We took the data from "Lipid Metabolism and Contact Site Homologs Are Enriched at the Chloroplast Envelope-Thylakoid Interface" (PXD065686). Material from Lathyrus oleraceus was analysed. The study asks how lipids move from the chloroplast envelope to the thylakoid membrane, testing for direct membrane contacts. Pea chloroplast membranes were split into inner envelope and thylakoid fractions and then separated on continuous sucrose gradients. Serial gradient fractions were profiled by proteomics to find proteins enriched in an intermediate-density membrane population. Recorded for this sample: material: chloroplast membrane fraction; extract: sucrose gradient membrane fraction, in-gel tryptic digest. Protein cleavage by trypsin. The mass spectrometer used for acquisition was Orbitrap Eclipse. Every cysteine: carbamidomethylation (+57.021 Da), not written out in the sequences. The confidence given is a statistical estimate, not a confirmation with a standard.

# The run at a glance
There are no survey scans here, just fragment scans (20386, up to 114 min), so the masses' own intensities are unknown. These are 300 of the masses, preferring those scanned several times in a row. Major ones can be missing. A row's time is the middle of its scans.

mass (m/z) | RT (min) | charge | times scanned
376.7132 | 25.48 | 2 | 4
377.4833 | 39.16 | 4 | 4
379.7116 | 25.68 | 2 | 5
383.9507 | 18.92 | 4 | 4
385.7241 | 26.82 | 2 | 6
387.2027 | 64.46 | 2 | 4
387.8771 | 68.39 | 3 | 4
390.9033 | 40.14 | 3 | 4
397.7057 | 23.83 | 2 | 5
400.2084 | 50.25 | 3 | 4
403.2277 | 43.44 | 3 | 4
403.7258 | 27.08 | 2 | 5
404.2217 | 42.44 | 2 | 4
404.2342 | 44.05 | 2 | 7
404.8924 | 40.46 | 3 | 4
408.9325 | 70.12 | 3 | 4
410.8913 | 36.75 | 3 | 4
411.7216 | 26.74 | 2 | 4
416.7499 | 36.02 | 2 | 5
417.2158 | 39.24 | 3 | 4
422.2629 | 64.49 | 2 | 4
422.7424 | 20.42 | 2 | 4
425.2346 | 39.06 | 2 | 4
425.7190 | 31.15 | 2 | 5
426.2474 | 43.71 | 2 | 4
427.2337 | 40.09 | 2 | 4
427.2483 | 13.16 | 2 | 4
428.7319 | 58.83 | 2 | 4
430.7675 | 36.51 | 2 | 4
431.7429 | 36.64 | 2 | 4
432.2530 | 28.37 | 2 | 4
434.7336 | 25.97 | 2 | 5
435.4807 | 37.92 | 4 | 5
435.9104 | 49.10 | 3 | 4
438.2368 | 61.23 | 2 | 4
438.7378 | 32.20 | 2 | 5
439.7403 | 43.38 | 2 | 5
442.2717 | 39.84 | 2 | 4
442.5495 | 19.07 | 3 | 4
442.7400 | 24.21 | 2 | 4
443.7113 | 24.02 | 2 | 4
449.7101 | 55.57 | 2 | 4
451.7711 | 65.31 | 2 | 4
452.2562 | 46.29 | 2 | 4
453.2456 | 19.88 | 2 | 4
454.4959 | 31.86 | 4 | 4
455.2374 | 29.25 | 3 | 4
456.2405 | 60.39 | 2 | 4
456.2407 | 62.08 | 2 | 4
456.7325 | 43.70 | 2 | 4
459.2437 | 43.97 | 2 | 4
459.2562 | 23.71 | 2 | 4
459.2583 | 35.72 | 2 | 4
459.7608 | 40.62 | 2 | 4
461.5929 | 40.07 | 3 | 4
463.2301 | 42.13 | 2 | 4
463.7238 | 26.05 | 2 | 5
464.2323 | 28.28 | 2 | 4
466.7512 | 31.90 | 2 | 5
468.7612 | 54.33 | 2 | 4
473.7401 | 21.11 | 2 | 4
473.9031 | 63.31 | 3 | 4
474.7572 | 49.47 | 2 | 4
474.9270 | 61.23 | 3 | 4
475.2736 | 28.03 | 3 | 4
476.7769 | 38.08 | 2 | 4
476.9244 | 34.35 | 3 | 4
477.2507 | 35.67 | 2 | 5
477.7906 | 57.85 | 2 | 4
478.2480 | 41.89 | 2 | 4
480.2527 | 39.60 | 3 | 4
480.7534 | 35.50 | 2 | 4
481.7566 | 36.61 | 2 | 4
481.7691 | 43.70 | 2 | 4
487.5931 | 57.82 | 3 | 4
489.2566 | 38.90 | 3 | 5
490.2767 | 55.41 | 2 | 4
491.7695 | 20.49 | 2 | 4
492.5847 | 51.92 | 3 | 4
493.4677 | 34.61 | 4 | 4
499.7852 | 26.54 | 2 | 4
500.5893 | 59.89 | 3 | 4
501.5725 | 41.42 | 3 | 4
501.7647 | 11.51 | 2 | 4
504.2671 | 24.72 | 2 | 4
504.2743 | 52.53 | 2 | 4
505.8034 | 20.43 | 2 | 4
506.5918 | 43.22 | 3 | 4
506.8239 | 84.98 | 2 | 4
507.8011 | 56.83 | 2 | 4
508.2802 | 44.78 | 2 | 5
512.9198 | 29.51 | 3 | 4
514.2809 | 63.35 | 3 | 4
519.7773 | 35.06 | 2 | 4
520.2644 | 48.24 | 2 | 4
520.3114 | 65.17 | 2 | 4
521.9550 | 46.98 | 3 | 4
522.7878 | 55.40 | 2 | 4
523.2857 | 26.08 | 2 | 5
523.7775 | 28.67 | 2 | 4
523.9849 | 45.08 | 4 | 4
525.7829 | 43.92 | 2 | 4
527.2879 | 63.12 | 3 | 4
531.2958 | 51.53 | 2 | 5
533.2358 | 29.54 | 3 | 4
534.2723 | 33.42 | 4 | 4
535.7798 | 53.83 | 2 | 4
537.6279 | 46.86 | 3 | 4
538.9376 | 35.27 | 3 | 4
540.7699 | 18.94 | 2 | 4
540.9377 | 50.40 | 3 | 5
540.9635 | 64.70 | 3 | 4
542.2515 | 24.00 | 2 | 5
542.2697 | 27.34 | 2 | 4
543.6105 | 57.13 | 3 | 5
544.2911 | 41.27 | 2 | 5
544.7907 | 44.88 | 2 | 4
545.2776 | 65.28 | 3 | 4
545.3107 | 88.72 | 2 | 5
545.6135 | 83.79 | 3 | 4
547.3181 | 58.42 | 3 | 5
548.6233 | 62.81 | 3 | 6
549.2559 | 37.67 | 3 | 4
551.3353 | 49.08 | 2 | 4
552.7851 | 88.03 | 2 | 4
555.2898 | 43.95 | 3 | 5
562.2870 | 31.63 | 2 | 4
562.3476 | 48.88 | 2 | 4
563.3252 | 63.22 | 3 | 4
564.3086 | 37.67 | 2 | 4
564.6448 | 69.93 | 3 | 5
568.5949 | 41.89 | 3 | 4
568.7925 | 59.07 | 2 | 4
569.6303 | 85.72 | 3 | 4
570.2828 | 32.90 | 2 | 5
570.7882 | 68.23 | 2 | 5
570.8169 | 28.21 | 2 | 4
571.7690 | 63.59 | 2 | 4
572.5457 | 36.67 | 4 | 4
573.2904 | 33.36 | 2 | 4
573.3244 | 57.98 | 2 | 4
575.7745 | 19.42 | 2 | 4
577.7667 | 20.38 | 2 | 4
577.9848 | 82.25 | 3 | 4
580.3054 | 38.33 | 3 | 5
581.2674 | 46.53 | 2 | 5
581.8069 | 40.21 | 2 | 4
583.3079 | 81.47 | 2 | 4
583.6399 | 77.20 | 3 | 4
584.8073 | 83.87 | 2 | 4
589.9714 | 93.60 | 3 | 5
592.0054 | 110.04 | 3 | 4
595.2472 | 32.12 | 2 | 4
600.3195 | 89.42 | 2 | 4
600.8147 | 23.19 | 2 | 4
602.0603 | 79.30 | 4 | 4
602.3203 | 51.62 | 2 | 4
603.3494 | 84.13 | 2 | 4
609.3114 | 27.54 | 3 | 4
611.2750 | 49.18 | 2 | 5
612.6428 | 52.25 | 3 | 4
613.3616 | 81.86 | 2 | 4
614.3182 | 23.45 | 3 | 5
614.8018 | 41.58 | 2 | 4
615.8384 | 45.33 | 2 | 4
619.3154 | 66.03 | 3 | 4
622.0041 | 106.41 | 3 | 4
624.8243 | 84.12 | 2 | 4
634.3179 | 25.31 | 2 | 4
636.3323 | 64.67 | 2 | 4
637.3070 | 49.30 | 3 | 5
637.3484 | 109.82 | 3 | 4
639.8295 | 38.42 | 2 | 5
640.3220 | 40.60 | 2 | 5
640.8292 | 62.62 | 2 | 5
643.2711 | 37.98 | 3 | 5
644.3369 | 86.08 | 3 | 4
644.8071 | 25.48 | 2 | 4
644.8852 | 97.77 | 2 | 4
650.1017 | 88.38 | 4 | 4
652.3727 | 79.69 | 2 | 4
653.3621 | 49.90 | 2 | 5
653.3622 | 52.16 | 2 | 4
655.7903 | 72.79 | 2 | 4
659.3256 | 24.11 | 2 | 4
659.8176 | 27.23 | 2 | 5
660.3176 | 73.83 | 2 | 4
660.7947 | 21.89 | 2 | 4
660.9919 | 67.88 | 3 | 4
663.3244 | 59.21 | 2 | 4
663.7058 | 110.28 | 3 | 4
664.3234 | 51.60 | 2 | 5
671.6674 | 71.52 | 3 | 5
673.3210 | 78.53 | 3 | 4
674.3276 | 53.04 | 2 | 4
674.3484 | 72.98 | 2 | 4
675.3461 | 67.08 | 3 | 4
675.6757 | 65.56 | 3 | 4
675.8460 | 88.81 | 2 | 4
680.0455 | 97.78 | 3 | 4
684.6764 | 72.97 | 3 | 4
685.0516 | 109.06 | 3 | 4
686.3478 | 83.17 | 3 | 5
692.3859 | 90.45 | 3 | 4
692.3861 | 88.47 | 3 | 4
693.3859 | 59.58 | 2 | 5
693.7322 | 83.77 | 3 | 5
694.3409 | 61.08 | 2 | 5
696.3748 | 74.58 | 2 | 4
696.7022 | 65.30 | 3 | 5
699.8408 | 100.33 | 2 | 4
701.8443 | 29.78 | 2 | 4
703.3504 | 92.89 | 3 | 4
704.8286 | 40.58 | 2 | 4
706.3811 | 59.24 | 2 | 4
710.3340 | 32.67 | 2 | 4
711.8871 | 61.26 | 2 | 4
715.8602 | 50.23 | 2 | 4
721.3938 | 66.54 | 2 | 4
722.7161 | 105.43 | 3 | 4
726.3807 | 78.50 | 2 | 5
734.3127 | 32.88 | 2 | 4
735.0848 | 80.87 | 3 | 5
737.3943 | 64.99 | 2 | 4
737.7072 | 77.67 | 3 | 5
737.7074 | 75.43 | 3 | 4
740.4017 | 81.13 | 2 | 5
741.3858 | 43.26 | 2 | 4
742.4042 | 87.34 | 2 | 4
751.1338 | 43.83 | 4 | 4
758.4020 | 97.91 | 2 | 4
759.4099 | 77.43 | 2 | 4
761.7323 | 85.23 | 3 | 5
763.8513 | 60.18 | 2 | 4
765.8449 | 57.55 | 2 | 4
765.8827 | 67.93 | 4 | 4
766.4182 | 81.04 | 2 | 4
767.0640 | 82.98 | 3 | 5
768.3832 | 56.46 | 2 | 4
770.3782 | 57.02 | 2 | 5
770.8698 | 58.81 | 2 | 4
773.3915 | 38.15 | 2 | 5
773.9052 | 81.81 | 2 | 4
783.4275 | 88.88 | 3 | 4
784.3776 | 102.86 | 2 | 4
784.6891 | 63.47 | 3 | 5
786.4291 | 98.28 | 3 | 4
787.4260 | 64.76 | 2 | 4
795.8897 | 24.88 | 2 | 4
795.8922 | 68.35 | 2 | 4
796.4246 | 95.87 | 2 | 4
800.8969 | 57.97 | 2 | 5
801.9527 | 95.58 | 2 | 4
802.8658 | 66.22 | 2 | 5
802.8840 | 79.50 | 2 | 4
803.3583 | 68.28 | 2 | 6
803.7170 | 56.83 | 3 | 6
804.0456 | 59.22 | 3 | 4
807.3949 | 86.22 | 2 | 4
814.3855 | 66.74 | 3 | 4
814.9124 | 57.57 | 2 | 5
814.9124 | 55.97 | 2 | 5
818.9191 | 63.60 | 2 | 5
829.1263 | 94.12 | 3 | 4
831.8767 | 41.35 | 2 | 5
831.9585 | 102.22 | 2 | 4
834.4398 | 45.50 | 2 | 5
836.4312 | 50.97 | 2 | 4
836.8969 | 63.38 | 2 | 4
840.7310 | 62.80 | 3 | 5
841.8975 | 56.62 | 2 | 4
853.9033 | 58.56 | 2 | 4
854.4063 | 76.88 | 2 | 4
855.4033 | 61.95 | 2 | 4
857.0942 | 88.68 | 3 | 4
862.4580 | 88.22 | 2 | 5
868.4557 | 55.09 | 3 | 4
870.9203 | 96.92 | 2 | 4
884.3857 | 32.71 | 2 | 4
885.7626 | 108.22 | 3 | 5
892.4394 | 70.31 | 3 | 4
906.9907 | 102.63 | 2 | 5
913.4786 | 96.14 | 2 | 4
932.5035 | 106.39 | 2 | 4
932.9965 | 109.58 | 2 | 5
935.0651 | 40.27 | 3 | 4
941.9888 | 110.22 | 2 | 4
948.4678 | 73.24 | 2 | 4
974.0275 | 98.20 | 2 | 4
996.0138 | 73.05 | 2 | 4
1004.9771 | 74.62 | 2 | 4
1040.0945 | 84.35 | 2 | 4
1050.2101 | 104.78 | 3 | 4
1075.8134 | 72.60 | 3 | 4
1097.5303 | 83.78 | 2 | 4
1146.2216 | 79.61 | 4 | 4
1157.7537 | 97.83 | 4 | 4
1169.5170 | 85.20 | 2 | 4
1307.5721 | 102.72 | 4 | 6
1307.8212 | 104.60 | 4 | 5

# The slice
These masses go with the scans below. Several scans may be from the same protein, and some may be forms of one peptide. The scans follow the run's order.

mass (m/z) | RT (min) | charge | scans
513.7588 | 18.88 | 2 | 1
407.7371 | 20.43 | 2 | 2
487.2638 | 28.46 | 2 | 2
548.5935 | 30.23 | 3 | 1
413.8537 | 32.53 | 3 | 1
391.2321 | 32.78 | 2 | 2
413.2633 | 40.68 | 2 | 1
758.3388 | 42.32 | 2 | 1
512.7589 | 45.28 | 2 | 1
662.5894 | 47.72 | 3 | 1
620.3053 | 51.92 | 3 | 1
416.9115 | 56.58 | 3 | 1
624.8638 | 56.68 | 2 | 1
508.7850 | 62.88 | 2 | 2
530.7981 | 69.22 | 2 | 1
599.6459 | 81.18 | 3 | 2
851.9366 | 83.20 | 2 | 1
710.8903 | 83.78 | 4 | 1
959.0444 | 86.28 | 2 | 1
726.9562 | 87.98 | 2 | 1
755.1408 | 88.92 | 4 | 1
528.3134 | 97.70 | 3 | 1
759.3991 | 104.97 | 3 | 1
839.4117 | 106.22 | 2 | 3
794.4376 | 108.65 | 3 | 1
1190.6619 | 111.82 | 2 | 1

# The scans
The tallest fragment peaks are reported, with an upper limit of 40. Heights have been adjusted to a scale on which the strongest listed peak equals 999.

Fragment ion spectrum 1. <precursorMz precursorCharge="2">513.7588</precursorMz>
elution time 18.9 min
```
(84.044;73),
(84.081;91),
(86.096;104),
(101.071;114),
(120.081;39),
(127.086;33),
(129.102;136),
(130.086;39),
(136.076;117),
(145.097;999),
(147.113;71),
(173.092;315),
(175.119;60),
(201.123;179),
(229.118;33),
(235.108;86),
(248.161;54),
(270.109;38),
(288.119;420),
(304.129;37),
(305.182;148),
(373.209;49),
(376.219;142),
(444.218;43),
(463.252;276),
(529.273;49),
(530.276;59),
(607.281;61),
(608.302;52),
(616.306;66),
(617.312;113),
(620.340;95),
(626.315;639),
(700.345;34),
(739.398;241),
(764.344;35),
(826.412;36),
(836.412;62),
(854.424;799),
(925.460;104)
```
Matched peaks:
  147.113 y_1 +K
  248.161 y_2 +T
  305.182 y_3 +G
  376.219 y_4 +A
  463.252 y_5 +S
  626.315 y_6 +Y
  739.398 y_7 +I
  854.424 y_8 +D
  925.460 y_9 +A
  173.092 b_2 +TA
  288.119 b_3 +D
  129.102 y_1-H2O
  130.086 y_1-NH3
  608.302 y_6-H2O
  836.412 y_8-H2O
  270.109 b_3-H2O
  145.097 a_2
  201.123 internal DI-CO
  229.118 internal DI
  84.081 immonium K-NH3
  86.096 immonium L/I
  136.076 immonium Y
Rank 1: TADIYSAGTK
ID confidence: 0.99

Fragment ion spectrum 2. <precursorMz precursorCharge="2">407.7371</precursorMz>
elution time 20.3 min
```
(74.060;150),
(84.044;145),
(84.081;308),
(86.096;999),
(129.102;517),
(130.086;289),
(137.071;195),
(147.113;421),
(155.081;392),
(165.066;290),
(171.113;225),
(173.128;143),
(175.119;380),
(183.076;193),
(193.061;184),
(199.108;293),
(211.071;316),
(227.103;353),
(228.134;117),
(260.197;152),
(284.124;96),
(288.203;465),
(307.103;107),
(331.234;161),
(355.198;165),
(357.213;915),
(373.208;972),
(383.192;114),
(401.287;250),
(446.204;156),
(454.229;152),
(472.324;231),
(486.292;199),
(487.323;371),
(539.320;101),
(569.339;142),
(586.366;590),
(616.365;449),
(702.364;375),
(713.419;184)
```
Matched peaks:
  147.113 y_1 +K
  260.197 y_2 +L
  331.234 y_3 +A
  487.323 y_5 +GV
  616.365 y_6 +E
  713.419 y_7 +P
  357.213 y_7++
  199.108 b_2 +TP
  129.102 y_1-H2O
  130.086 y_1-NH3
  74.060 a_1
  171.113 a_2
  228.134 internal GVA
  284.124 internal PEG
  383.192 internal PEGV
  454.229 internal PEGVA
  84.044 immonium E-H2O
  84.081 immonium K-NH3
  86.096 immonium L/I
Rank 1: TPEGVALK
ID confidence: 0.99

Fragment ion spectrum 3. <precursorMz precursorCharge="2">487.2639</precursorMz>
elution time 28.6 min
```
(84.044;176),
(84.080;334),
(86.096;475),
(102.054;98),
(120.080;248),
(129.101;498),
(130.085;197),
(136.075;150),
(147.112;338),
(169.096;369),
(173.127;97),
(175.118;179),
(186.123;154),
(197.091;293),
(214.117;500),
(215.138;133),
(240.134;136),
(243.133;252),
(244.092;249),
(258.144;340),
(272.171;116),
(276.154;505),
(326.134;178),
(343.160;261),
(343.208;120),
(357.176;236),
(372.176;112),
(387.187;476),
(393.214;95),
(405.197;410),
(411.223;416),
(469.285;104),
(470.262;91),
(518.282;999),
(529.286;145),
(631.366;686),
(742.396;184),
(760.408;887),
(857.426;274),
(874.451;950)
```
Matched peaks:
  147.112 y_1 +K
  276.154 y_2 +E
  405.197 y_3 +E
  518.282 y_4 +L
  631.366 y_5 +L
  760.408 y_6 +E
  874.451 y_7 +N
  214.117 b_2 +VN
  343.160 b_3 +E
  129.101 y_1-H2O
  130.085 y_1-NH3
  258.144 y_2-H2O
  387.187 y_3-H2O
  742.396 y_6-H2O
  857.426 y_7-NH3
  197.091 b_2-NH3
  326.134 b_3-NH3
  186.123 a_2
  215.138 internal EL-CO
  243.133 internal EL
  244.092 internal NE
  357.176 internal NEL
  372.176 internal LEE
  470.262 internal NELL
  84.044 immonium E-H2O
  84.080 immonium K-NH3
  86.096 immonium L/I
  102.054 immonium E
Rank 1: VNELLEEK
ID confidence: 0.99

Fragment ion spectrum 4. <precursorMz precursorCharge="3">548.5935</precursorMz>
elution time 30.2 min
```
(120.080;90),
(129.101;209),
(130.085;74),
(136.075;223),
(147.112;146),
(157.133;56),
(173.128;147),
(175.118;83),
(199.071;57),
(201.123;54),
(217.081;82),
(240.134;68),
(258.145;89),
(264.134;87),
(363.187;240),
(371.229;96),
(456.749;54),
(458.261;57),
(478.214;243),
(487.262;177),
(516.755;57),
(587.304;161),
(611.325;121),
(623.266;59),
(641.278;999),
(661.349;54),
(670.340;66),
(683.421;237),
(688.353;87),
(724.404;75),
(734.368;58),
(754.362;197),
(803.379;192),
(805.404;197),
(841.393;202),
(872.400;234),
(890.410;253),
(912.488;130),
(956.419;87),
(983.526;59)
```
Matched peaks:
  147.112 y_1 +K
  363.187 y_3 +SE
  478.214 y_4 +D
  641.278 y_5 +Y
  754.362 y_6 +I
  841.393 y_7 +S
  956.419 y_8 +D
  258.145 b_2 +KE
  371.229 b_3 +L
  458.261 b_4 +S
  587.304 b_5 +E
  688.353 b_6 +T
  803.379 b_7 +D
  890.410 b_8 +S
  129.101 y_1-H2O
  130.085 y_1-NH3
  623.266 y_5-H2O
  240.134 b_2-H2O
  670.340 b_6-H2O
  872.400 b_8-H2O
  173.128 internal LS-CO
  199.071 internal SE-H2O
  201.123 internal LS
  217.081 internal SE
  136.075 immonium Y
Rank 1: KELSETDSIYDSEK
ID confidence: 0.99

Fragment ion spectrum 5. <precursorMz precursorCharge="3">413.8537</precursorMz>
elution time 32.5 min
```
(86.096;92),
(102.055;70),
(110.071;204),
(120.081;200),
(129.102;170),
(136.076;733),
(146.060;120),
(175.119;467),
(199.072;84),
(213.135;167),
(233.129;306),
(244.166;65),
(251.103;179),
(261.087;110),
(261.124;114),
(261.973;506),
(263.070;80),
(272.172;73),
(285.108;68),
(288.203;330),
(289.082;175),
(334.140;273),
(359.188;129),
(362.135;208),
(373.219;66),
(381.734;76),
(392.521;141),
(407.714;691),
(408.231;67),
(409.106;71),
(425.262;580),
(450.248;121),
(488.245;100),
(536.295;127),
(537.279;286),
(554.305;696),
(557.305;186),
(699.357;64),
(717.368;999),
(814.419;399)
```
Matched peaks:
  175.119 y_1 +R
  288.203 y_2 +I
  425.262 y_3 +H
  213.135 y_3++
  554.305 y_4 +E
  717.368 y_5 +Y
  359.188 y_5++
  814.419 y_6 +P
  407.714 y_6++
  263.070 b_2 +M[+15.9949]D
  536.295 y_4-H2O
  537.279 y_4-NH3
  699.357 y_5-H2O
  199.072 b_2-CH4SO
  362.135 b_3-CH4SO
  392.521 p-CH4SO+++
  233.129 internal YP-CO
  261.124 internal YP
  86.096 immonium L/I
  102.055 immonium E
  110.071 immonium H
  136.076 immonium Y
Rank 1: M[+15.9949]DYPYEHIR
ID confidence: 0.99

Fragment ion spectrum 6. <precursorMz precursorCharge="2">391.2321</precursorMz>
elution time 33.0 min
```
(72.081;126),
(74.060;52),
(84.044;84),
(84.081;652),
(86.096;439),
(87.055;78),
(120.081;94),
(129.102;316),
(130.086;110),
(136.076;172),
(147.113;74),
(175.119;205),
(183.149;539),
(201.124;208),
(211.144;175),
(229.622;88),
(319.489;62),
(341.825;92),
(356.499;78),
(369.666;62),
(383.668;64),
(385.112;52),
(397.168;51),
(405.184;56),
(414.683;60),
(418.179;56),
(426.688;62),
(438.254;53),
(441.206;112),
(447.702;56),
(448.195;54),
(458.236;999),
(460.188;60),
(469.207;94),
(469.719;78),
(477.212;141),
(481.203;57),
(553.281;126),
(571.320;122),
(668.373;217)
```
Matched peaks:
  175.119 y_1 +R
  458.236 y_4 +PGE
  229.622 y_4++
  571.320 y_5 +I
  668.373 y_6 +P
  211.144 b_2 +IP
  441.206 y_4-NH3
  183.149 a_2
  84.044 immonium E-H2O
  86.096 immonium L/I
Rank 1: IPIPGER
ID confidence: 0.95

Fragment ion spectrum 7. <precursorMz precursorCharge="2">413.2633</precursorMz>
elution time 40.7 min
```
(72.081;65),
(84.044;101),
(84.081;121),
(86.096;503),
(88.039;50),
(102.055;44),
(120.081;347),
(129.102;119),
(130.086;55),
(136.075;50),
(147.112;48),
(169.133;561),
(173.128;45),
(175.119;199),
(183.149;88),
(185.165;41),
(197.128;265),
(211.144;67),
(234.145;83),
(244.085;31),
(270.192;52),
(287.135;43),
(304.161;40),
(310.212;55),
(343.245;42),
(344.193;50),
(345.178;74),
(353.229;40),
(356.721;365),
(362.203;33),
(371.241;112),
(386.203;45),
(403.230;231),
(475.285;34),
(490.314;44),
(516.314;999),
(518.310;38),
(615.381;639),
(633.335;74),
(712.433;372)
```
Matched peaks:
  175.119 y_1 +R
  304.161 y_2 +E
  403.230 y_3 +V
  516.314 y_4 +I
  615.381 y_5 +V
  712.433 y_6 +P
  356.721 y_6++
  211.144 b_2 +IP
  310.212 b_3 +V
  287.135 y_2-NH3
  386.203 y_3-NH3
  183.149 a_2
  169.133 internal PV-CO
  197.128 internal PV
  72.081 immonium V
  84.044 immonium E-H2O
  86.096 immonium L/I
  102.055 immonium E
Rank 1: IPVIVER
ID confidence: 0.50
Other candidates: IPVLVER (confidence 0.50)
Probably mixed in: RLTFDEIQSK [z=3] - y_1 147.112, y_2 234.145, b_2 270.192, y_3 362.203, b_3 371.241, y_4 475.285, b_4 518.310, b_5 633.335

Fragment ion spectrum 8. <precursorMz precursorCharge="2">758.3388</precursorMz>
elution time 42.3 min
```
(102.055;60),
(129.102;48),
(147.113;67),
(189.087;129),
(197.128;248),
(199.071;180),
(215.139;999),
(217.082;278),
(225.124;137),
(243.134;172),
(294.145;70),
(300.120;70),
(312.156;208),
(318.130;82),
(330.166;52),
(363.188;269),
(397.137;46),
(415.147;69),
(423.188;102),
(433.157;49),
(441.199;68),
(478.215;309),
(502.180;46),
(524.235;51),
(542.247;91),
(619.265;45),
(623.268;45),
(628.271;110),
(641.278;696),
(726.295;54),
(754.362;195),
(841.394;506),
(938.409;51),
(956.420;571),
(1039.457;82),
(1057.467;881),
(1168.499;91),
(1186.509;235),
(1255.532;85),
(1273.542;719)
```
Against scan 4, this peptide measures about 128.10 Da lighter. Shared peaks include that scan's y_1, y_3, y_4, y_5, y_6, y_7 and y_8. Shifted by that mass: scan 4's b_3 to 243.134 (b_2 here), b_4 to 330.166 (b_3 here).
Matched peaks:
  147.113 y_1 +K
  363.188 y_3 +SE
  478.215 y_4 +D
  641.278 y_5 +Y
  754.362 y_6 +I
  841.394 y_7 +S
  956.420 y_8 +D
  1057.467 y_9 +T
  1186.509 y_10 +E
  1273.542 y_11 +S
  243.134 b_2 +EL
  330.166 b_3 +S
  129.102 y_1-H2O
  623.268 y_5-H2O
  938.409 y_8-H2O
  1039.457 y_9-H2O
  1168.499 y_10-H2O
  1255.532 y_11-H2O
  628.271 y_11-H2O++
  225.124 b_2-H2O
  312.156 b_3-H2O
  441.199 b_4-H2O
  542.247 b_5-H2O
  102.055 a_1
  215.139 a_2
  189.087 internal SE-CO
  199.071 internal SE-H2O
  217.082 internal SE
  300.120 internal SET-H2O
  318.130 internal SET
  433.157 internal SETD
Rank 1: ELSETDSIYDSEK
ID confidence: 0.99

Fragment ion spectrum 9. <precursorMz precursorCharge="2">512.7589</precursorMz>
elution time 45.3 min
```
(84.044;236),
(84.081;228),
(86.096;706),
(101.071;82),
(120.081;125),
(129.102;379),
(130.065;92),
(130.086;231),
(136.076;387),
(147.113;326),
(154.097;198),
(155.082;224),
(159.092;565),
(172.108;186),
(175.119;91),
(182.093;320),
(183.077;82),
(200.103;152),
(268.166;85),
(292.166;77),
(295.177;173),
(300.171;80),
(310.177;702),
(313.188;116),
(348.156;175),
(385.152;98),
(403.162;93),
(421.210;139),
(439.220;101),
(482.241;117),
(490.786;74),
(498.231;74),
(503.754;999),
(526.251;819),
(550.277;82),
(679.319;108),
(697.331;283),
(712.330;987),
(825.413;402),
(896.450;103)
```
Matched peaks:
  147.113 y_1 +K
  310.177 y_2 +Y
  439.220 y_3 +E
  526.251 y_4 +S
  712.330 y_5 +W
  825.413 y_6 +I
  896.450 y_7 +A
  200.103 b_2 +QA
  313.188 b_3 +I
  129.102 y_1-H2O
  130.086 y_1-NH3
  292.166 y_2-H2O
  421.210 y_3-H2O
  348.156 y_5-NH3++
  182.093 b_2-H2O
  183.077 b_2-NH3
  295.177 b_3-H2O
  482.241 b_4-NH3
  697.331 b_6-H2O
  101.071 a_1
  172.108 a_2
  503.754 p-H2O++
  300.171 internal IW
  385.152 internal WSE-H2O
  403.162 internal WSE
  84.044 immonium E-H2O
  84.081 immonium K-NH3
  86.096 immonium L/I
  136.076 immonium Y
  159.092 immonium W
Rank 1: QAIWSEYK
ID confidence: 0.99

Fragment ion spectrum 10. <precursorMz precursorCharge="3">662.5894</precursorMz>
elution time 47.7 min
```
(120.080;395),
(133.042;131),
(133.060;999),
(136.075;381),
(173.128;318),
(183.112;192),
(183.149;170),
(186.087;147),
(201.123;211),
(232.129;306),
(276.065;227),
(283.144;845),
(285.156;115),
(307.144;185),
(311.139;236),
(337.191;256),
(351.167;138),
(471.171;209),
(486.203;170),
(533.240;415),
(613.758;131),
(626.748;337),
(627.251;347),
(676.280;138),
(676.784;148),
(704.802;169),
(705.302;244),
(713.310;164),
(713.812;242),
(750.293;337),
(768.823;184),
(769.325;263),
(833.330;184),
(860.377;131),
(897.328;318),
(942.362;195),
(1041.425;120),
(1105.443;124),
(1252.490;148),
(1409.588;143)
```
Matched peaks:
  307.144 y_2 +CK
  533.240 y_4 +PE
  750.293 y_6 +GC
  897.328 y_7 +M[+15.9949]
  276.065 b_2 +DC
  486.203 b_4 +PI
  833.330 y_7-CH4SO
  133.042 immonium C(cam)
Rank 1: DCPICDATGVM[+15.9949]GCPECK
ID confidence: 0.90

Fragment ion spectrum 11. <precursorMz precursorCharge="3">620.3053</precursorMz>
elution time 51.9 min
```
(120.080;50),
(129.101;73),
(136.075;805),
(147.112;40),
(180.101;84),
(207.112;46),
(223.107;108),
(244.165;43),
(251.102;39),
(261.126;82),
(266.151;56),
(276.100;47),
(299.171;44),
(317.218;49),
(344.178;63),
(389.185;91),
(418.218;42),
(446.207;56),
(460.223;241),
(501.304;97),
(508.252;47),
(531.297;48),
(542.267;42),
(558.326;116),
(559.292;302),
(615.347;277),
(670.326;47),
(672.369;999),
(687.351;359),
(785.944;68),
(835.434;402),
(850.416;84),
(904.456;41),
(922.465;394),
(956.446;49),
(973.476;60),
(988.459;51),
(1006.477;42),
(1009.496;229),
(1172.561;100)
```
Matched peaks:
  147.112 y_1 +K
  317.218 y_3 +GL
  501.304 y_5 +PS
  558.326 y_6 +G
  615.347 y_7 +G
  672.369 y_8 +G
  835.434 y_9 +Y
  418.218 y_9++
  922.465 y_10 +S
  1009.496 y_11 +S
  1172.561 y_12 +Y
  261.126 b_2 +LM[+15.9949]
  389.185 b_3 +Q
  460.223 b_4 +A
  559.292 b_5 +V
  687.351 b_6 +Q
  850.416 b_7 +Y
  129.101 y_1-H2O
  299.171 y_7-H2O++
  904.456 y_10-H2O
  542.267 b_5-NH3
  670.326 b_6-NH3
  1006.477 b_9-H2O
  531.297 a_5
  223.107 internal YS-CO
  251.102 internal YS
  276.100 internal M[+15.9949]Q
  446.207 internal M[+15.9949]QAV
  136.075 immonium Y
Rank 1: LM[+15.9949]QAVQYSSYGGGPSGLK
ID confidence: 0.99

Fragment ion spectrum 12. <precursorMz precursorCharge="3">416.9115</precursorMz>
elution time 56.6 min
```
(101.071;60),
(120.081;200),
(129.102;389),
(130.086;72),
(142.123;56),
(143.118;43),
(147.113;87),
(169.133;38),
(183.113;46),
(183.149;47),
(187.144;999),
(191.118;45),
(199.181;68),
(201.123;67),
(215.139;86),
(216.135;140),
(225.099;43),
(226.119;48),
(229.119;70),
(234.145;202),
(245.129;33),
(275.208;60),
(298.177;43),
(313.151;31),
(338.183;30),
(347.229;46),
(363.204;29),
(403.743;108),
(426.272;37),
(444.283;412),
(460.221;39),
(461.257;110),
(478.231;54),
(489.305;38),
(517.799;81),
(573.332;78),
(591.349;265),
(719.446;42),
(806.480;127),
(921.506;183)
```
Matched peaks:
  147.113 y_1 +K
  234.145 y_2 +S
  347.229 y_3 +L
  444.283 y_4 +P
  591.349 y_5 +F
  719.446 y_6 +K
  806.480 y_7 +S
  403.743 y_7++
  921.506 y_8 +D
  461.257 y_8++
  517.799 y_9++ +I
  215.139 b_2 +TI
  129.102 y_1-H2O
  130.086 y_1-NH3
  216.135 y_2-H2O
  426.272 y_4-H2O
  187.144 a_2
  183.113 internal LS-H2O
  201.123 internal LS
  229.119 internal ID
  245.129 internal FP
  298.177 internal PLS
  363.204 internal SKF
  478.231 internal DSKF
  120.081 immonium F
Rank 1: TIIDSKFPLSK
ID confidence: 0.99

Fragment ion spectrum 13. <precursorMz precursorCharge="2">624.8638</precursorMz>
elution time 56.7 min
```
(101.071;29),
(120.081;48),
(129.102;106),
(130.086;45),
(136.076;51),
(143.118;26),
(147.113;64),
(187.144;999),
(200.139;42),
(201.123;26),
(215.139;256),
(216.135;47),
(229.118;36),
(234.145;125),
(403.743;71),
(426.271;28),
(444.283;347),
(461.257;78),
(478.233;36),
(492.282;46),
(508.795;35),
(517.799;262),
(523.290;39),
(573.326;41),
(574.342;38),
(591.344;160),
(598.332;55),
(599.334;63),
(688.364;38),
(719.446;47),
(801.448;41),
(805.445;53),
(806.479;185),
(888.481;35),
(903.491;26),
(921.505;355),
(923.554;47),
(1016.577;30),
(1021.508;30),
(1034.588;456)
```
Same neutral mass as scan 12, at another charge and at about the same time. Recurring here: scan 12's y_2, y_4, y_6, y_7, y_7++, y_8, y_8++ and y_9++.
Matched peaks:
  147.113 y_1 +K
  234.145 y_2 +S
  444.283 y_4 +PL
  719.446 y_6 +KF
  806.479 y_7 +S
  403.743 y_7++
  921.505 y_8 +D
  461.257 y_8++
  1034.588 y_9 +I
  517.799 y_9++
  574.342 y_10++ +I
  215.139 b_2 +TI
  805.445 b_7
  129.102 y_1-H2O
  130.086 y_1-NH3
  216.135 y_2-H2O
  426.271 y_4-H2O
  903.491 y_8-H2O
  1016.577 y_9-H2O
  508.795 y_9-H2O++
  187.144 a_2
  201.123 internal LS
  229.118 internal ID
  478.233 internal DSKF
  120.081 immonium F
Rank 1: TIIDSKFPLSK
ID confidence: 0.99

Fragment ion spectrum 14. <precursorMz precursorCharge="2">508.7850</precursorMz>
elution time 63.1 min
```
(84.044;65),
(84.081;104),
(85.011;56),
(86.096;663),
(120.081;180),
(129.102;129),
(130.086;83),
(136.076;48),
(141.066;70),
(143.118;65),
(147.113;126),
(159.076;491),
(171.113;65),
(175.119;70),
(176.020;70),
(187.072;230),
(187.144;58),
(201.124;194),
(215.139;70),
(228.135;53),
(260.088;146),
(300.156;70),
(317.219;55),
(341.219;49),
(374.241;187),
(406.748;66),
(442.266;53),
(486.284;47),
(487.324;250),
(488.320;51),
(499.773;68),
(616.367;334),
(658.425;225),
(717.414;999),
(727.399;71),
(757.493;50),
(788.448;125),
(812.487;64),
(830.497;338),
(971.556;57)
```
Matched peaks:
  147.113 y_1 +K
  317.219 y_3 +GI
  374.241 y_4 +G
  487.324 y_5 +I
  616.367 y_6 +E
  717.414 y_7 +T
  830.497 y_8 +L
  187.072 b_2 +DA
  300.156 b_3 +L
  129.102 y_1-H2O
  130.086 y_1-NH3
  812.487 y_8-H2O
  406.748 y_8-H2O++
  442.266 y_9-H2O++
  159.076 a_2
  143.118 internal IG-CO
  171.113 internal IG
  187.144 internal LT-CO
  215.139 internal LT
  228.135 internal IGG
  341.219 internal IGGI
  84.044 immonium E-H2O
  84.081 immonium K-NH3
  86.096 immonium L/I
Rank 1: DALTEIGGIK
ID confidence: 0.99

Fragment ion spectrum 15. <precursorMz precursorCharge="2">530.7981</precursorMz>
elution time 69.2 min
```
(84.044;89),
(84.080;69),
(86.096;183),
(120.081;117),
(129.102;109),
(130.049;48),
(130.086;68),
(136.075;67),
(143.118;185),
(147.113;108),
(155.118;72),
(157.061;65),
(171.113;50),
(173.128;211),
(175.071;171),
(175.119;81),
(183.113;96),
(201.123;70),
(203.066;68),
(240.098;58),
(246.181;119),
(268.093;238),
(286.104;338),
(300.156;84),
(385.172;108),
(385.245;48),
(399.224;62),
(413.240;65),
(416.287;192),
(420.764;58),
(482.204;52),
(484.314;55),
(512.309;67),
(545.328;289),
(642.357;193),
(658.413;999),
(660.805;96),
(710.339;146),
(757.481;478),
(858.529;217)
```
Matched peaks:
  147.113 y_1 +K
  246.181 y_2 +V
  416.287 y_4 +GL
  545.328 y_5 +E
  658.413 y_6 +L
  757.481 y_7 +V
  858.529 y_8 +T
  203.066 b_2 +DS
  129.102 y_1-H2O
  130.086 y_1-NH3
  420.764 y_8-H2O++
  286.104 b_3-H2O
  385.172 b_4-H2O
  175.071 a_2
  143.118 internal GL-CO
  171.113 internal GL
  173.128 internal TV-CO
  183.113 internal TV-H2O
  201.123 internal TV
  300.156 internal LEG
  399.224 internal VLEG
  413.240 internal LEGL
  84.044 immonium E-H2O
  84.080 immonium K-NH3
  86.096 immonium L/I
Rank 1: DSTVLEGLVK
ID confidence: 0.99

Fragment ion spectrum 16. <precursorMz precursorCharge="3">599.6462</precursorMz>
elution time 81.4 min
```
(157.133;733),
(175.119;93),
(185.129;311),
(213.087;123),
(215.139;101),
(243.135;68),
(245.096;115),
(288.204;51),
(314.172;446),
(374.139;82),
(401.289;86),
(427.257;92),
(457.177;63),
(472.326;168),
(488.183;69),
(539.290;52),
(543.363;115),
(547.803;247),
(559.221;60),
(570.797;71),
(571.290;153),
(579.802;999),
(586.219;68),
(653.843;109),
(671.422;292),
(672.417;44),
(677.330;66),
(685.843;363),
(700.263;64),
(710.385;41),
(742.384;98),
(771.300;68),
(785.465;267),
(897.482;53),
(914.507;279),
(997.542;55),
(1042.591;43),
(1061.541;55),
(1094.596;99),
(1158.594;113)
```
Matched peaks:
  175.119 y_1 +R
  288.204 y_2 +I
  401.289 y_3 +L
  472.326 y_4 +A
  543.363 y_5 +A
  671.422 y_7 +AG
  785.465 y_8 +N
  914.507 y_9 +E
  1061.541 y_10 +M[+15.9949]
  1158.594 y_11 +P
  579.802 y_11++
  685.843 y_13++ +PD
  742.384 y_14++ +L
  185.129 b_2 +AI
  314.172 b_3 +E
  427.257 b_4 +L
  897.482 y_9-NH3
  997.542 y_10-CH4SO
  1094.596 y_11-CH4SO
  547.803 y_11-CH4SO++
  570.797 y_11-H2O++
  571.290 y_11-NH3++
  653.843 y_13-CH4SO++
  677.330 y_13-NH3++
  710.385 y_14-CH4SO++
  157.133 a_2
  213.087 internal PD
  215.139 internal IE-CO
  243.135 internal IE
  245.096 internal PM[+15.9949]
  374.139 internal PM[+15.9949]E
  457.177 internal PDPM[+15.9949]
  488.183 internal PM[+15.9949]EN
  559.221 internal PM[+15.9949]ENA
  586.219 internal PDPM[+15.9949]E
  700.263 internal PDPM[+15.9949]EN
Rank 1: AIELPDPM[+15.9949]ENAGAALIR
ID confidence: 0.99

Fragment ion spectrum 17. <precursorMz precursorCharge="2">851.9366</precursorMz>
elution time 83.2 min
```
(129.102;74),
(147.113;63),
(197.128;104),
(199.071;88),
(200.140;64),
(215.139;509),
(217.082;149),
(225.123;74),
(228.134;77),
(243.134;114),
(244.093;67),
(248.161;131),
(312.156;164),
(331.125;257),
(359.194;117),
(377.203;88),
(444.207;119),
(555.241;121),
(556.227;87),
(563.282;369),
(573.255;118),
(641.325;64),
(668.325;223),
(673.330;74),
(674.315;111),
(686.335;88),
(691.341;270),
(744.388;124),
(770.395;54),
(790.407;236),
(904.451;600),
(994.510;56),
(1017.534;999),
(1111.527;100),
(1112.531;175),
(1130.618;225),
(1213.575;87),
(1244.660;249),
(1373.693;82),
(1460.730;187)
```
Matched peaks:
  147.113 y_1 +K
  248.161 y_2 +T
  377.203 y_3 +E
  563.282 y_4 +W
  691.341 y_5 +Q
  790.407 y_6 +V
  904.451 y_7 +N
  1017.534 y_8 +L
  1130.618 y_9 +I
  1244.660 y_10 +N
  1373.693 y_11 +E
  1460.730 y_12 +S
  243.134 b_2 +EI
  573.255 b_5 +SEN
  686.335 b_6 +I
  129.102 y_1-H2O
  359.194 y_3-H2O
  673.330 y_5-H2O
  674.315 y_5-NH3
  225.123 b_2-H2O
  312.156 b_3-H2O
  555.241 b_5-H2O
  556.227 b_5-NH3
  668.325 b_6-H2O
  994.510 b_9-H2O
  215.139 a_2
  199.071 internal SE-H2O
  200.140 internal NI-CO
  217.082 internal SE
  228.134 internal NI
  244.093 internal EN
  331.125 internal SEN
  444.207 internal ISEN
Rank 1: EISENILNVQWETK
ID confidence: 0.99

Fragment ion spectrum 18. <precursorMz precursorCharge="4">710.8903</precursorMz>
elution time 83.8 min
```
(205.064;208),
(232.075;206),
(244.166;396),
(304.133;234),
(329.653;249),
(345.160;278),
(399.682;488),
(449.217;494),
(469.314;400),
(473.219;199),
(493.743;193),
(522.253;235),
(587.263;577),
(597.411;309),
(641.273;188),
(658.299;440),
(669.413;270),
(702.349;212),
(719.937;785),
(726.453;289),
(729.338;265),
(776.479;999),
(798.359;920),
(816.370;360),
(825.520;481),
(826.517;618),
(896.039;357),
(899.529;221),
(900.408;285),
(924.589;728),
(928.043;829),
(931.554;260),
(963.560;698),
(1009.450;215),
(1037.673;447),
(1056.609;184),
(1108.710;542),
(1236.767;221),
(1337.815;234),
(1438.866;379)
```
Matched peaks:
  244.166 y_2 +PK
  469.314 y_4 +PK
  597.411 y_5 +K
  726.453 y_6 +E
  825.520 y_7 +V
  924.589 y_8 +V
  1037.673 y_9 +I
  1108.710 y_10 +A
  1236.767 y_11 +Q
  1337.815 y_12 +T
  669.413 y_12++
  1438.866 y_13 +T
  719.937 y_13++
  776.479 y_14++ +L
  899.529 y_16++ +M[+15.9949]V
  928.043 y_17++ +G
  963.560 y_18++ +A
  1056.609 y_20++ +SV
  232.075 b_2 +CA
  345.160 b_3 +L
  473.219 b_4 +Q
  587.263 b_5 +N
  658.299 b_6 +A
  729.338 b_7 +A
  816.370 b_8 +S
  896.039 y_17-CH4SO++
  641.273 b_6-NH3
  798.359 b_8-H2O
  205.064 internal GM[+15.9949]
  304.133 internal GM[+15.9949]V
Rank 1: CALQNAASVAGM[+15.9949]VLTTQAIVVEKPKPK
ID confidence: 0.99

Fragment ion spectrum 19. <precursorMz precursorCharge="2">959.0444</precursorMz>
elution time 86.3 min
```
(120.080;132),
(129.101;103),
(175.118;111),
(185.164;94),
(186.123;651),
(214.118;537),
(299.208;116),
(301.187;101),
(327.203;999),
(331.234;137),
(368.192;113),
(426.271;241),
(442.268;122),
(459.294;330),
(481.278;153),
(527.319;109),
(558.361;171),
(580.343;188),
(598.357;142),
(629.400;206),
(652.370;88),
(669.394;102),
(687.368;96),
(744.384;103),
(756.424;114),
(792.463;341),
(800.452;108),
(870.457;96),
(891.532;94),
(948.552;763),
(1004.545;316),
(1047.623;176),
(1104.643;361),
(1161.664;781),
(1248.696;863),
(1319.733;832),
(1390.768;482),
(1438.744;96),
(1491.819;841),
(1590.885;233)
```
Matched peaks:
  331.234 y_3 +LAK
  459.294 y_4 +Q
  558.361 y_5 +V
  629.400 y_6 +A
  792.463 y_7 +Y
  891.532 y_8 +V
  948.552 y_9 +G
  1047.623 y_10 +V
  1104.643 y_11 +G
  1161.664 y_12 +G
  1248.696 y_13 +S
  1319.733 y_14 +A
  1390.768 y_15 +A
  1491.819 y_16 +T
  1590.885 y_17 +V
  214.118 b_2 +NV
  327.203 b_3 +L
  426.271 b_4 +V
  527.319 b_5 +T
  598.357 b_6 +A
  669.394 b_7 +A
  756.424 b_8 +S
  129.101 y_1-H2O
  442.268 y_4-NH3
  580.343 b_6-H2O
  652.370 b_7-NH3
  186.123 a_2
  299.208 a_3
Rank 1: NVLVTAASGGVGVYAVQLAK
ID confidence: 0.99

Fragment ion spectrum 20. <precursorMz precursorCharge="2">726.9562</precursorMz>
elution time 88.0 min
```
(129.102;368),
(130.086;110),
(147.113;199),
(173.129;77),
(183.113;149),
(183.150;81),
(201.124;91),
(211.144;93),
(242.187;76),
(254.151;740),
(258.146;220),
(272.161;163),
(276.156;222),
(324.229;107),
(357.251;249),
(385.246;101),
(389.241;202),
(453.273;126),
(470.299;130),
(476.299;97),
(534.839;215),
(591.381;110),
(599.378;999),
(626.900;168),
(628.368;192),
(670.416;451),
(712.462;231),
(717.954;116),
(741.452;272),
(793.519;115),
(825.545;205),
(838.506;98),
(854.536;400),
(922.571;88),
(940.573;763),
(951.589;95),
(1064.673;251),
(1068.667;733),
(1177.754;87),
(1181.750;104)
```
Matched peaks:
  147.113 y_1 +K
  276.156 y_2 +E
  389.241 y_3 +L
  599.378 y_5 +PL
  712.462 y_6 +I
  825.545 y_7 +I
  940.573 y_8 +D
  1068.667 y_9 +K
  534.839 y_9++
  1181.750 y_10 +I
  591.381 y_10++
  626.900 y_11++ +A
  670.416 y_12++ +S
  201.124 b_2 +IS
  272.161 b_3 +A
  385.246 b_4 +I
  628.368 b_6 +KD
  741.452 b_7 +I
  854.536 b_8 +I
  951.589 b_9 +P
  476.299 b_9++
  1064.673 b_10 +L
  1177.754 b_11 +L
  129.102 y_1-H2O
  130.086 y_1-NH3
  258.146 y_2-H2O
  922.571 y_8-H2O
  183.113 b_2-H2O
  254.151 b_3-H2O
  173.129 a_2
  357.251 a_4
  717.954 p-H2O++
  183.150 internal IP-CO
  211.144 internal IP
  242.187 internal IK
  324.229 internal IIP
  453.273 internal PLLE
  470.299 internal IKDI
Rank 1: ISAIKDIIPLLEK
ID confidence: 0.99

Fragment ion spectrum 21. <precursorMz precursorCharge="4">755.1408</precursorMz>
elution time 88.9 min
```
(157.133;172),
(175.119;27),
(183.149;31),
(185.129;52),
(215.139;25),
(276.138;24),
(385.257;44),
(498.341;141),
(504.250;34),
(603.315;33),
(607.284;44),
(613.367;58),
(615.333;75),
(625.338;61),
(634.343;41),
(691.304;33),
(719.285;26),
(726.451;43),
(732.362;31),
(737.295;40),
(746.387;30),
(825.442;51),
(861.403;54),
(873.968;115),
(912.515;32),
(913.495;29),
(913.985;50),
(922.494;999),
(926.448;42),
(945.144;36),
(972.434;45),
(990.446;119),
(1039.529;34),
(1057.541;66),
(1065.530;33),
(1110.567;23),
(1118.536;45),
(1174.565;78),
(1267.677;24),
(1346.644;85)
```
Matched peaks:
  175.119 y_1 +R
  385.257 y_3 +PL
  498.341 y_4 +L
  613.367 y_5 +D
  726.451 y_6 +L
  912.515 y_8 +GE
  825.442 y_14++
  873.968 y_15++ +P
  922.494 y_16++ +P
  615.333 y_16+++
  945.144 y_24+++
  185.129 b_2 +AL
  1174.565 b_10
  913.495 y_16-H2O++
  913.985 y_16-NH3++
  1110.567 b_10-CH4SO
  157.133 a_2
  276.138 internal M[+15.9949]K
  504.250 internal EVM[+15.9949]K
Rank 1: ALEEEVM[+15.9949]KLDPPPRPSNWGELDLPLR
ID confidence: 0.90

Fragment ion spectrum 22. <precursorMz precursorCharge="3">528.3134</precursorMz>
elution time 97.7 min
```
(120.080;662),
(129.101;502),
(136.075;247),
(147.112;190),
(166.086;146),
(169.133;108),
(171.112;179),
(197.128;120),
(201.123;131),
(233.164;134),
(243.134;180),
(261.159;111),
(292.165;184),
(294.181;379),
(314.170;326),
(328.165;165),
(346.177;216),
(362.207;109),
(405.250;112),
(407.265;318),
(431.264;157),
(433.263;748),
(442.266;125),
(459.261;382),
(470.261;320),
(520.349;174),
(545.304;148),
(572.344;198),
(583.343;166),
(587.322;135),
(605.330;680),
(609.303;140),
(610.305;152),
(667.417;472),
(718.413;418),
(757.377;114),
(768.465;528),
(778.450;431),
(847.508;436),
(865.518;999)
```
Matched peaks:
  147.112 y_1 +K
  294.181 y_2 +F
  407.265 y_3 +I
  520.349 y_4 +I
  667.417 y_5 +F
  768.465 y_6 +T
  865.518 y_7 +P
  433.263 y_7++
  292.165 b_2 +YK
  405.250 b_3 +I
  605.330 b_5 +EA
  718.413 b_6 +L
  129.101 y_1-H2O
  847.508 y_7-H2O
  587.322 b_5-H2O
  233.164 internal FI-CO
  243.134 internal IE
  261.159 internal FI
  314.170 internal IEA
  328.165 internal PTF-H2O
  346.177 internal PTF
  362.207 internal TFI
  442.266 internal KIEA
  459.261 internal LPTF
  572.344 internal PTFII
  120.080 immonium F
  136.075 immonium Y
Rank 1: YKIEALPTFIIFK
ID confidence: 0.99

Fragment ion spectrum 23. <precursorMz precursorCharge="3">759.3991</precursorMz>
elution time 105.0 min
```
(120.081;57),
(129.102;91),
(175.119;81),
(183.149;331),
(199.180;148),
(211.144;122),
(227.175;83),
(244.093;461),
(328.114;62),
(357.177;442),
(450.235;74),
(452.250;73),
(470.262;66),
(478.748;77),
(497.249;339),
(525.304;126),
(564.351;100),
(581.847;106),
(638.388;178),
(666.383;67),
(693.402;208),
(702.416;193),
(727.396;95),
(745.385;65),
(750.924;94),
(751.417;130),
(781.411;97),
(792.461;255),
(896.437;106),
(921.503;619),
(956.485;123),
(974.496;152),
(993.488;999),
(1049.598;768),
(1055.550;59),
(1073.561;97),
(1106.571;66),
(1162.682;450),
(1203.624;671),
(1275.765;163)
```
Matched peaks:
  452.250 y_4
  666.383 y_6 +TL
  781.411 y_7 +D
  896.437 y_8 +D
  993.488 y_9 +P
  497.249 y_9++
  1106.571 y_10 +L
  1203.624 y_11 +P
  227.175 b_2 +LL
  745.385 b_8
  974.496 b_11 +ATG
  1073.561 b_12 +V
  129.102 y_1-H2O
  956.485 b_11-H2O
  1055.550 b_12-H2O
  199.180 a_2
  328.114 internal PDD
  120.081 immonium F
Rank 1: LLGGAAFDATGVPLPDDTLSFAK
ID confidence: 0.90
Probably mixed in: DQLLKEVEYLLR [z=2] - y_1 175.119, b_2 244.093, b_3 357.177, b_4 470.262, y_4 564.351, b_6 727.396, y_6 792.461, y_7 921.503, y_8 1049.598, y_9 1162.682, y_10 1275.765

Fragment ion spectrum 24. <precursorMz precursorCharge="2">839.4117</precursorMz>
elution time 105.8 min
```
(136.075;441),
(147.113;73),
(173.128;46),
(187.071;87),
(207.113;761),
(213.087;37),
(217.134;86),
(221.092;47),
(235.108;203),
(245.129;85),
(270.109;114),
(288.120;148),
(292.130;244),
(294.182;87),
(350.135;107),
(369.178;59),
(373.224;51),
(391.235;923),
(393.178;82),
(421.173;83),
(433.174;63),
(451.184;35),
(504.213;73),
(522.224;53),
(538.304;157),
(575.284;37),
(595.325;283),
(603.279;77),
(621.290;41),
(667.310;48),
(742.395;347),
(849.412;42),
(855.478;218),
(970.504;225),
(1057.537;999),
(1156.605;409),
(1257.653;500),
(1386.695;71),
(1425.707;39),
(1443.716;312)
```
Matched peaks:
  147.113 y_1 +K
  294.182 y_2 +F
  391.235 y_3 +P
  538.304 y_4 +F
  595.325 y_5 +G
  742.395 y_6 +F
  855.478 y_7 +I
  970.504 y_8 +D
  1057.537 y_9 +S
  1156.605 y_10 +V
  1257.653 y_11 +T
  1386.695 y_12 +E
  1443.716 y_13 +G
  235.108 b_2 +AY
  292.130 b_3 +G
  421.173 b_4 +E
  522.224 b_5 +T
  621.290 b_6 +V
  373.224 y_3-H2O
  1425.707 y_13-H2O
  504.213 b_5-H2O
  603.279 b_6-H2O
  207.113 a_2
  393.178 a_4
  187.071 internal GE
  217.134 internal FP-CO
  221.092 internal YG
  245.129 internal FP
  270.109 internal GET-H2O
  288.120 internal GET
  350.135 internal YGE
  451.184 internal YGET
  136.075 immonium Y
Rank 1: AYGETVSDIFGFPFK
ID confidence: 0.99

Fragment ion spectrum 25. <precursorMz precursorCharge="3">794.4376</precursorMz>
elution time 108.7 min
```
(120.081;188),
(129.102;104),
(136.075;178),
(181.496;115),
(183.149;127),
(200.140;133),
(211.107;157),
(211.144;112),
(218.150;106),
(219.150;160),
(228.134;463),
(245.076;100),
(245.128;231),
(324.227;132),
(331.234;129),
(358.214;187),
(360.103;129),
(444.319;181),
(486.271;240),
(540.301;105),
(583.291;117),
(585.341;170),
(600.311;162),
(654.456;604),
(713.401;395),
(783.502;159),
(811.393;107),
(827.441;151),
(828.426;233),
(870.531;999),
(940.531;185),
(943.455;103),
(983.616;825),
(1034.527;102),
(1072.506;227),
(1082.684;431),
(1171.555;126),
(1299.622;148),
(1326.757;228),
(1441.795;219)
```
Matched peaks:
  218.150 y_2 +AK
  331.234 y_3 +L
  444.319 y_4 +L
  654.456 y_6 +PI
  783.502 y_7 +E
  870.531 y_8 +S
  983.616 y_9 +L
  1082.684 y_10 +V
  1326.757 y_12 +N[+0.9840]E
  1441.795 y_13 +D
  228.134 b_2 +VQ
  585.341 b_5 +PFL
  713.401 b_6 +Q
  827.441 b_7 +N
  940.531 b_8 +I
  1299.622 b_11 +DN[+0.9840]E
  129.102 y_1-H2O
  211.107 b_2-NH3
  200.140 a_2
  183.149 internal PI-CO
  211.144 internal PI
  245.076 internal N[+0.9840]E
  245.128 internal PF
  324.227 internal PIL
  358.214 internal PFL
  360.103 internal DN[+0.9840]E
  486.271 internal QPFL
  600.311 internal PFLQN
  120.081 immonium F
Rank 1: VQPFLQNIDN[+0.9840]EVLSEPILLAK
ID confidence: 0.90

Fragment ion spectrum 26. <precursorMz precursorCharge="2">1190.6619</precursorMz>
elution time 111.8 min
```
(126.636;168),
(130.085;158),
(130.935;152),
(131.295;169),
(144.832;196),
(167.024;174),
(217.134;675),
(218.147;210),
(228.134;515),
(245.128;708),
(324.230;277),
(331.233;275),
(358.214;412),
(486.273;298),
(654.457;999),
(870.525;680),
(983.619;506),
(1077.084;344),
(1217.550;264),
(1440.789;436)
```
Against scan 25, the neutral mass is about 0.98 Da lighter. Shared peaks include scan 25's b_2, y_2, y_3, y_6, y_8 and y_9. Shifted by that mass: scan 25's y_13 to 1440.789.
Matched peaks:
  218.147 y_2 +AK
  331.233 y_3 +L
  654.457 y_6 +PIL
  870.525 y_8 +SE
  983.619 y_9 +L
  1440.789 y_13
  1077.084 y_19++
  228.134 b_2 +VQ
  130.085 y_1-NH3
  217.134 internal PF-CO
  245.128 internal PF
  324.230 internal PIL
  358.214 internal PFL
  486.273 internal QPFL
Rank 1: VQPFLQNIDNEVLSEPILLAK
ID confidence: 0.90

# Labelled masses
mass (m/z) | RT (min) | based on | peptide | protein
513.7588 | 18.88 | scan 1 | TADIYSAGTK | 3-isopropylmalate dehydrogenase (A0A9D5AM99)
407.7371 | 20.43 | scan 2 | TPEGVALK | Enoyl reductase (ER) domain-containing protein (A0A9D5A093)
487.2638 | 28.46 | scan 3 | VNELLEEK | AtTam37 zinc finger domain-containing protein (A0A9D4WZA6)
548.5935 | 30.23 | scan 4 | KELSETDSIYDSEK | RuBisCO large subunit-binding protein subunit alpha, chloroplastic (P08926)
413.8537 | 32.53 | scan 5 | M[+15.9949]DYPYEHIR | AtTam37 zinc finger domain-containing protein (A0A9D4WZA6)
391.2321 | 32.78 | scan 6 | IPIPGER | PG1
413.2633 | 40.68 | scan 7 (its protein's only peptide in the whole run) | IPVIVER (I or L uncertain) | TIR domain-containing protein (A0A9D4XM10) (rests on one peptide)
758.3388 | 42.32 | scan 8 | ELSETDSIYDSEK | RuBisCO large subunit-binding protein subunit alpha, chloroplastic (P08926)
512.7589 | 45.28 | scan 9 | QAIWSEYK | AtTam37 zinc finger domain-containing protein (A0A9D4WZA6)
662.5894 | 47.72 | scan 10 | DCPICDATGVM[+15.9949]GCPECK | AtTam37 zinc finger domain-containing protein (A0A9D4WZA6)
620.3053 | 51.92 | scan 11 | LM[+15.9949]QAVQYSSYGGGPSGLK | Enoyl reductase (ER) domain-containing protein (A0A9D5A093)
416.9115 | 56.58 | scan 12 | TIIDSKFPLSK | Enoyl reductase (ER) domain-containing protein (A0A9D5A093)
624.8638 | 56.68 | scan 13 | TIIDSKFPLSK | Enoyl reductase (ER) domain-containing protein (A0A9D5A093)
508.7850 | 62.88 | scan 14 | DALTEIGGIK | Enoyl reductase (ER) domain-containing protein (A0A9D5A093)
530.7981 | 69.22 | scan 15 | DSTVLEGLVK | Protein DJ-1 B (A0A9D4X3Y5)
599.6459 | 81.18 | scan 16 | AIELPDPM[+15.9949]ENAGAALIR | RuBisCO large subunit-binding protein subunit alpha, chloroplastic (P08926)
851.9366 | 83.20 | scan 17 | EISENILNVQWETK | AtTam37 zinc finger domain-containing protein (A0A9D4WZA6)
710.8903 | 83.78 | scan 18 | CALQNAASVAGM[+15.9949]VLTTQAIVVEKPKPK | RuBisCO large subunit-binding protein subunit alpha, chloroplastic (P08926)
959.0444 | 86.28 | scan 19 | NVLVTAASGGVGVYAVQLAK | Enoyl reductase (ER) domain-containing protein (A0A9D5A093)
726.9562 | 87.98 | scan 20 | ISAIKDIIPLLEK | RuBisCO large subunit-binding protein subunit alpha, chloroplastic (P08926)
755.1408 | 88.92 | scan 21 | ALEEEVM[+15.9949]KLDPPPRPSNWGELDLPLR | AtTam37 zinc finger domain-containing protein (A0A9D4WZA6)
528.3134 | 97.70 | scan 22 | YKIEALPTFIIFK | Thioredoxin domain-containing protein (A0A9D4WDL6)
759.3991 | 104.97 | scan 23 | LLGGAAFDATGVPLPDDTLSFAK | 3-isopropylmalate dehydrogenase (A0A9D5AM99)
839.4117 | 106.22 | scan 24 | AYGETVSDIFGFPFK | AtTam37 zinc finger domain-containing protein (A0A9D4WZA6)
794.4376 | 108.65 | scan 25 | VQPFLQNIDN[+0.9840]EVLSEPILLAK | AtTam37 zinc finger domain-containing protein (A0A9D4WZA6)
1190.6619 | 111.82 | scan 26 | VQPFLQNIDNEVLSEPILLAK | AtTam37 zinc finger domain-containing protein (A0A9D4WZA6)

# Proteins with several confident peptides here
- Scans 1 and 23: 2 peptides of 3-isopropylmalate dehydrogenase (KIW84_058357, A0A9D5AM99). These scans cover residues 83-105 and 374-383 of its 408 residues.
- Scans 2, 11, 12, 13, 14 and 19: 5 peptides of Enoyl reductase (ER) domain-containing protein (KIW84_074707, A0A9D5A093). These scans cover residues 5-22, 141-150, 159-178, 209-216 and 299-309 of its 330 residues.
- Scans 3, 5, 9, 10, 17, 21, 24, 25 and 26: 8 peptides of AtTam37 zinc finger domain-containing protein (KIW84_056790, A0A9D4WZA6). These scans cover residues 26-40, 167-183, 209-217, 248-255, 307-332, 359-372 and 378-406 of its 472 residues.
- Scans 4, 8, 16, 18 and 20: 5 peptides of RuBisCO large subunit-binding protein subunit alpha, chloroplastic (P08926). These scans cover residues 104-120, 272-284, 396-409 and 549-575 of its 587 residues.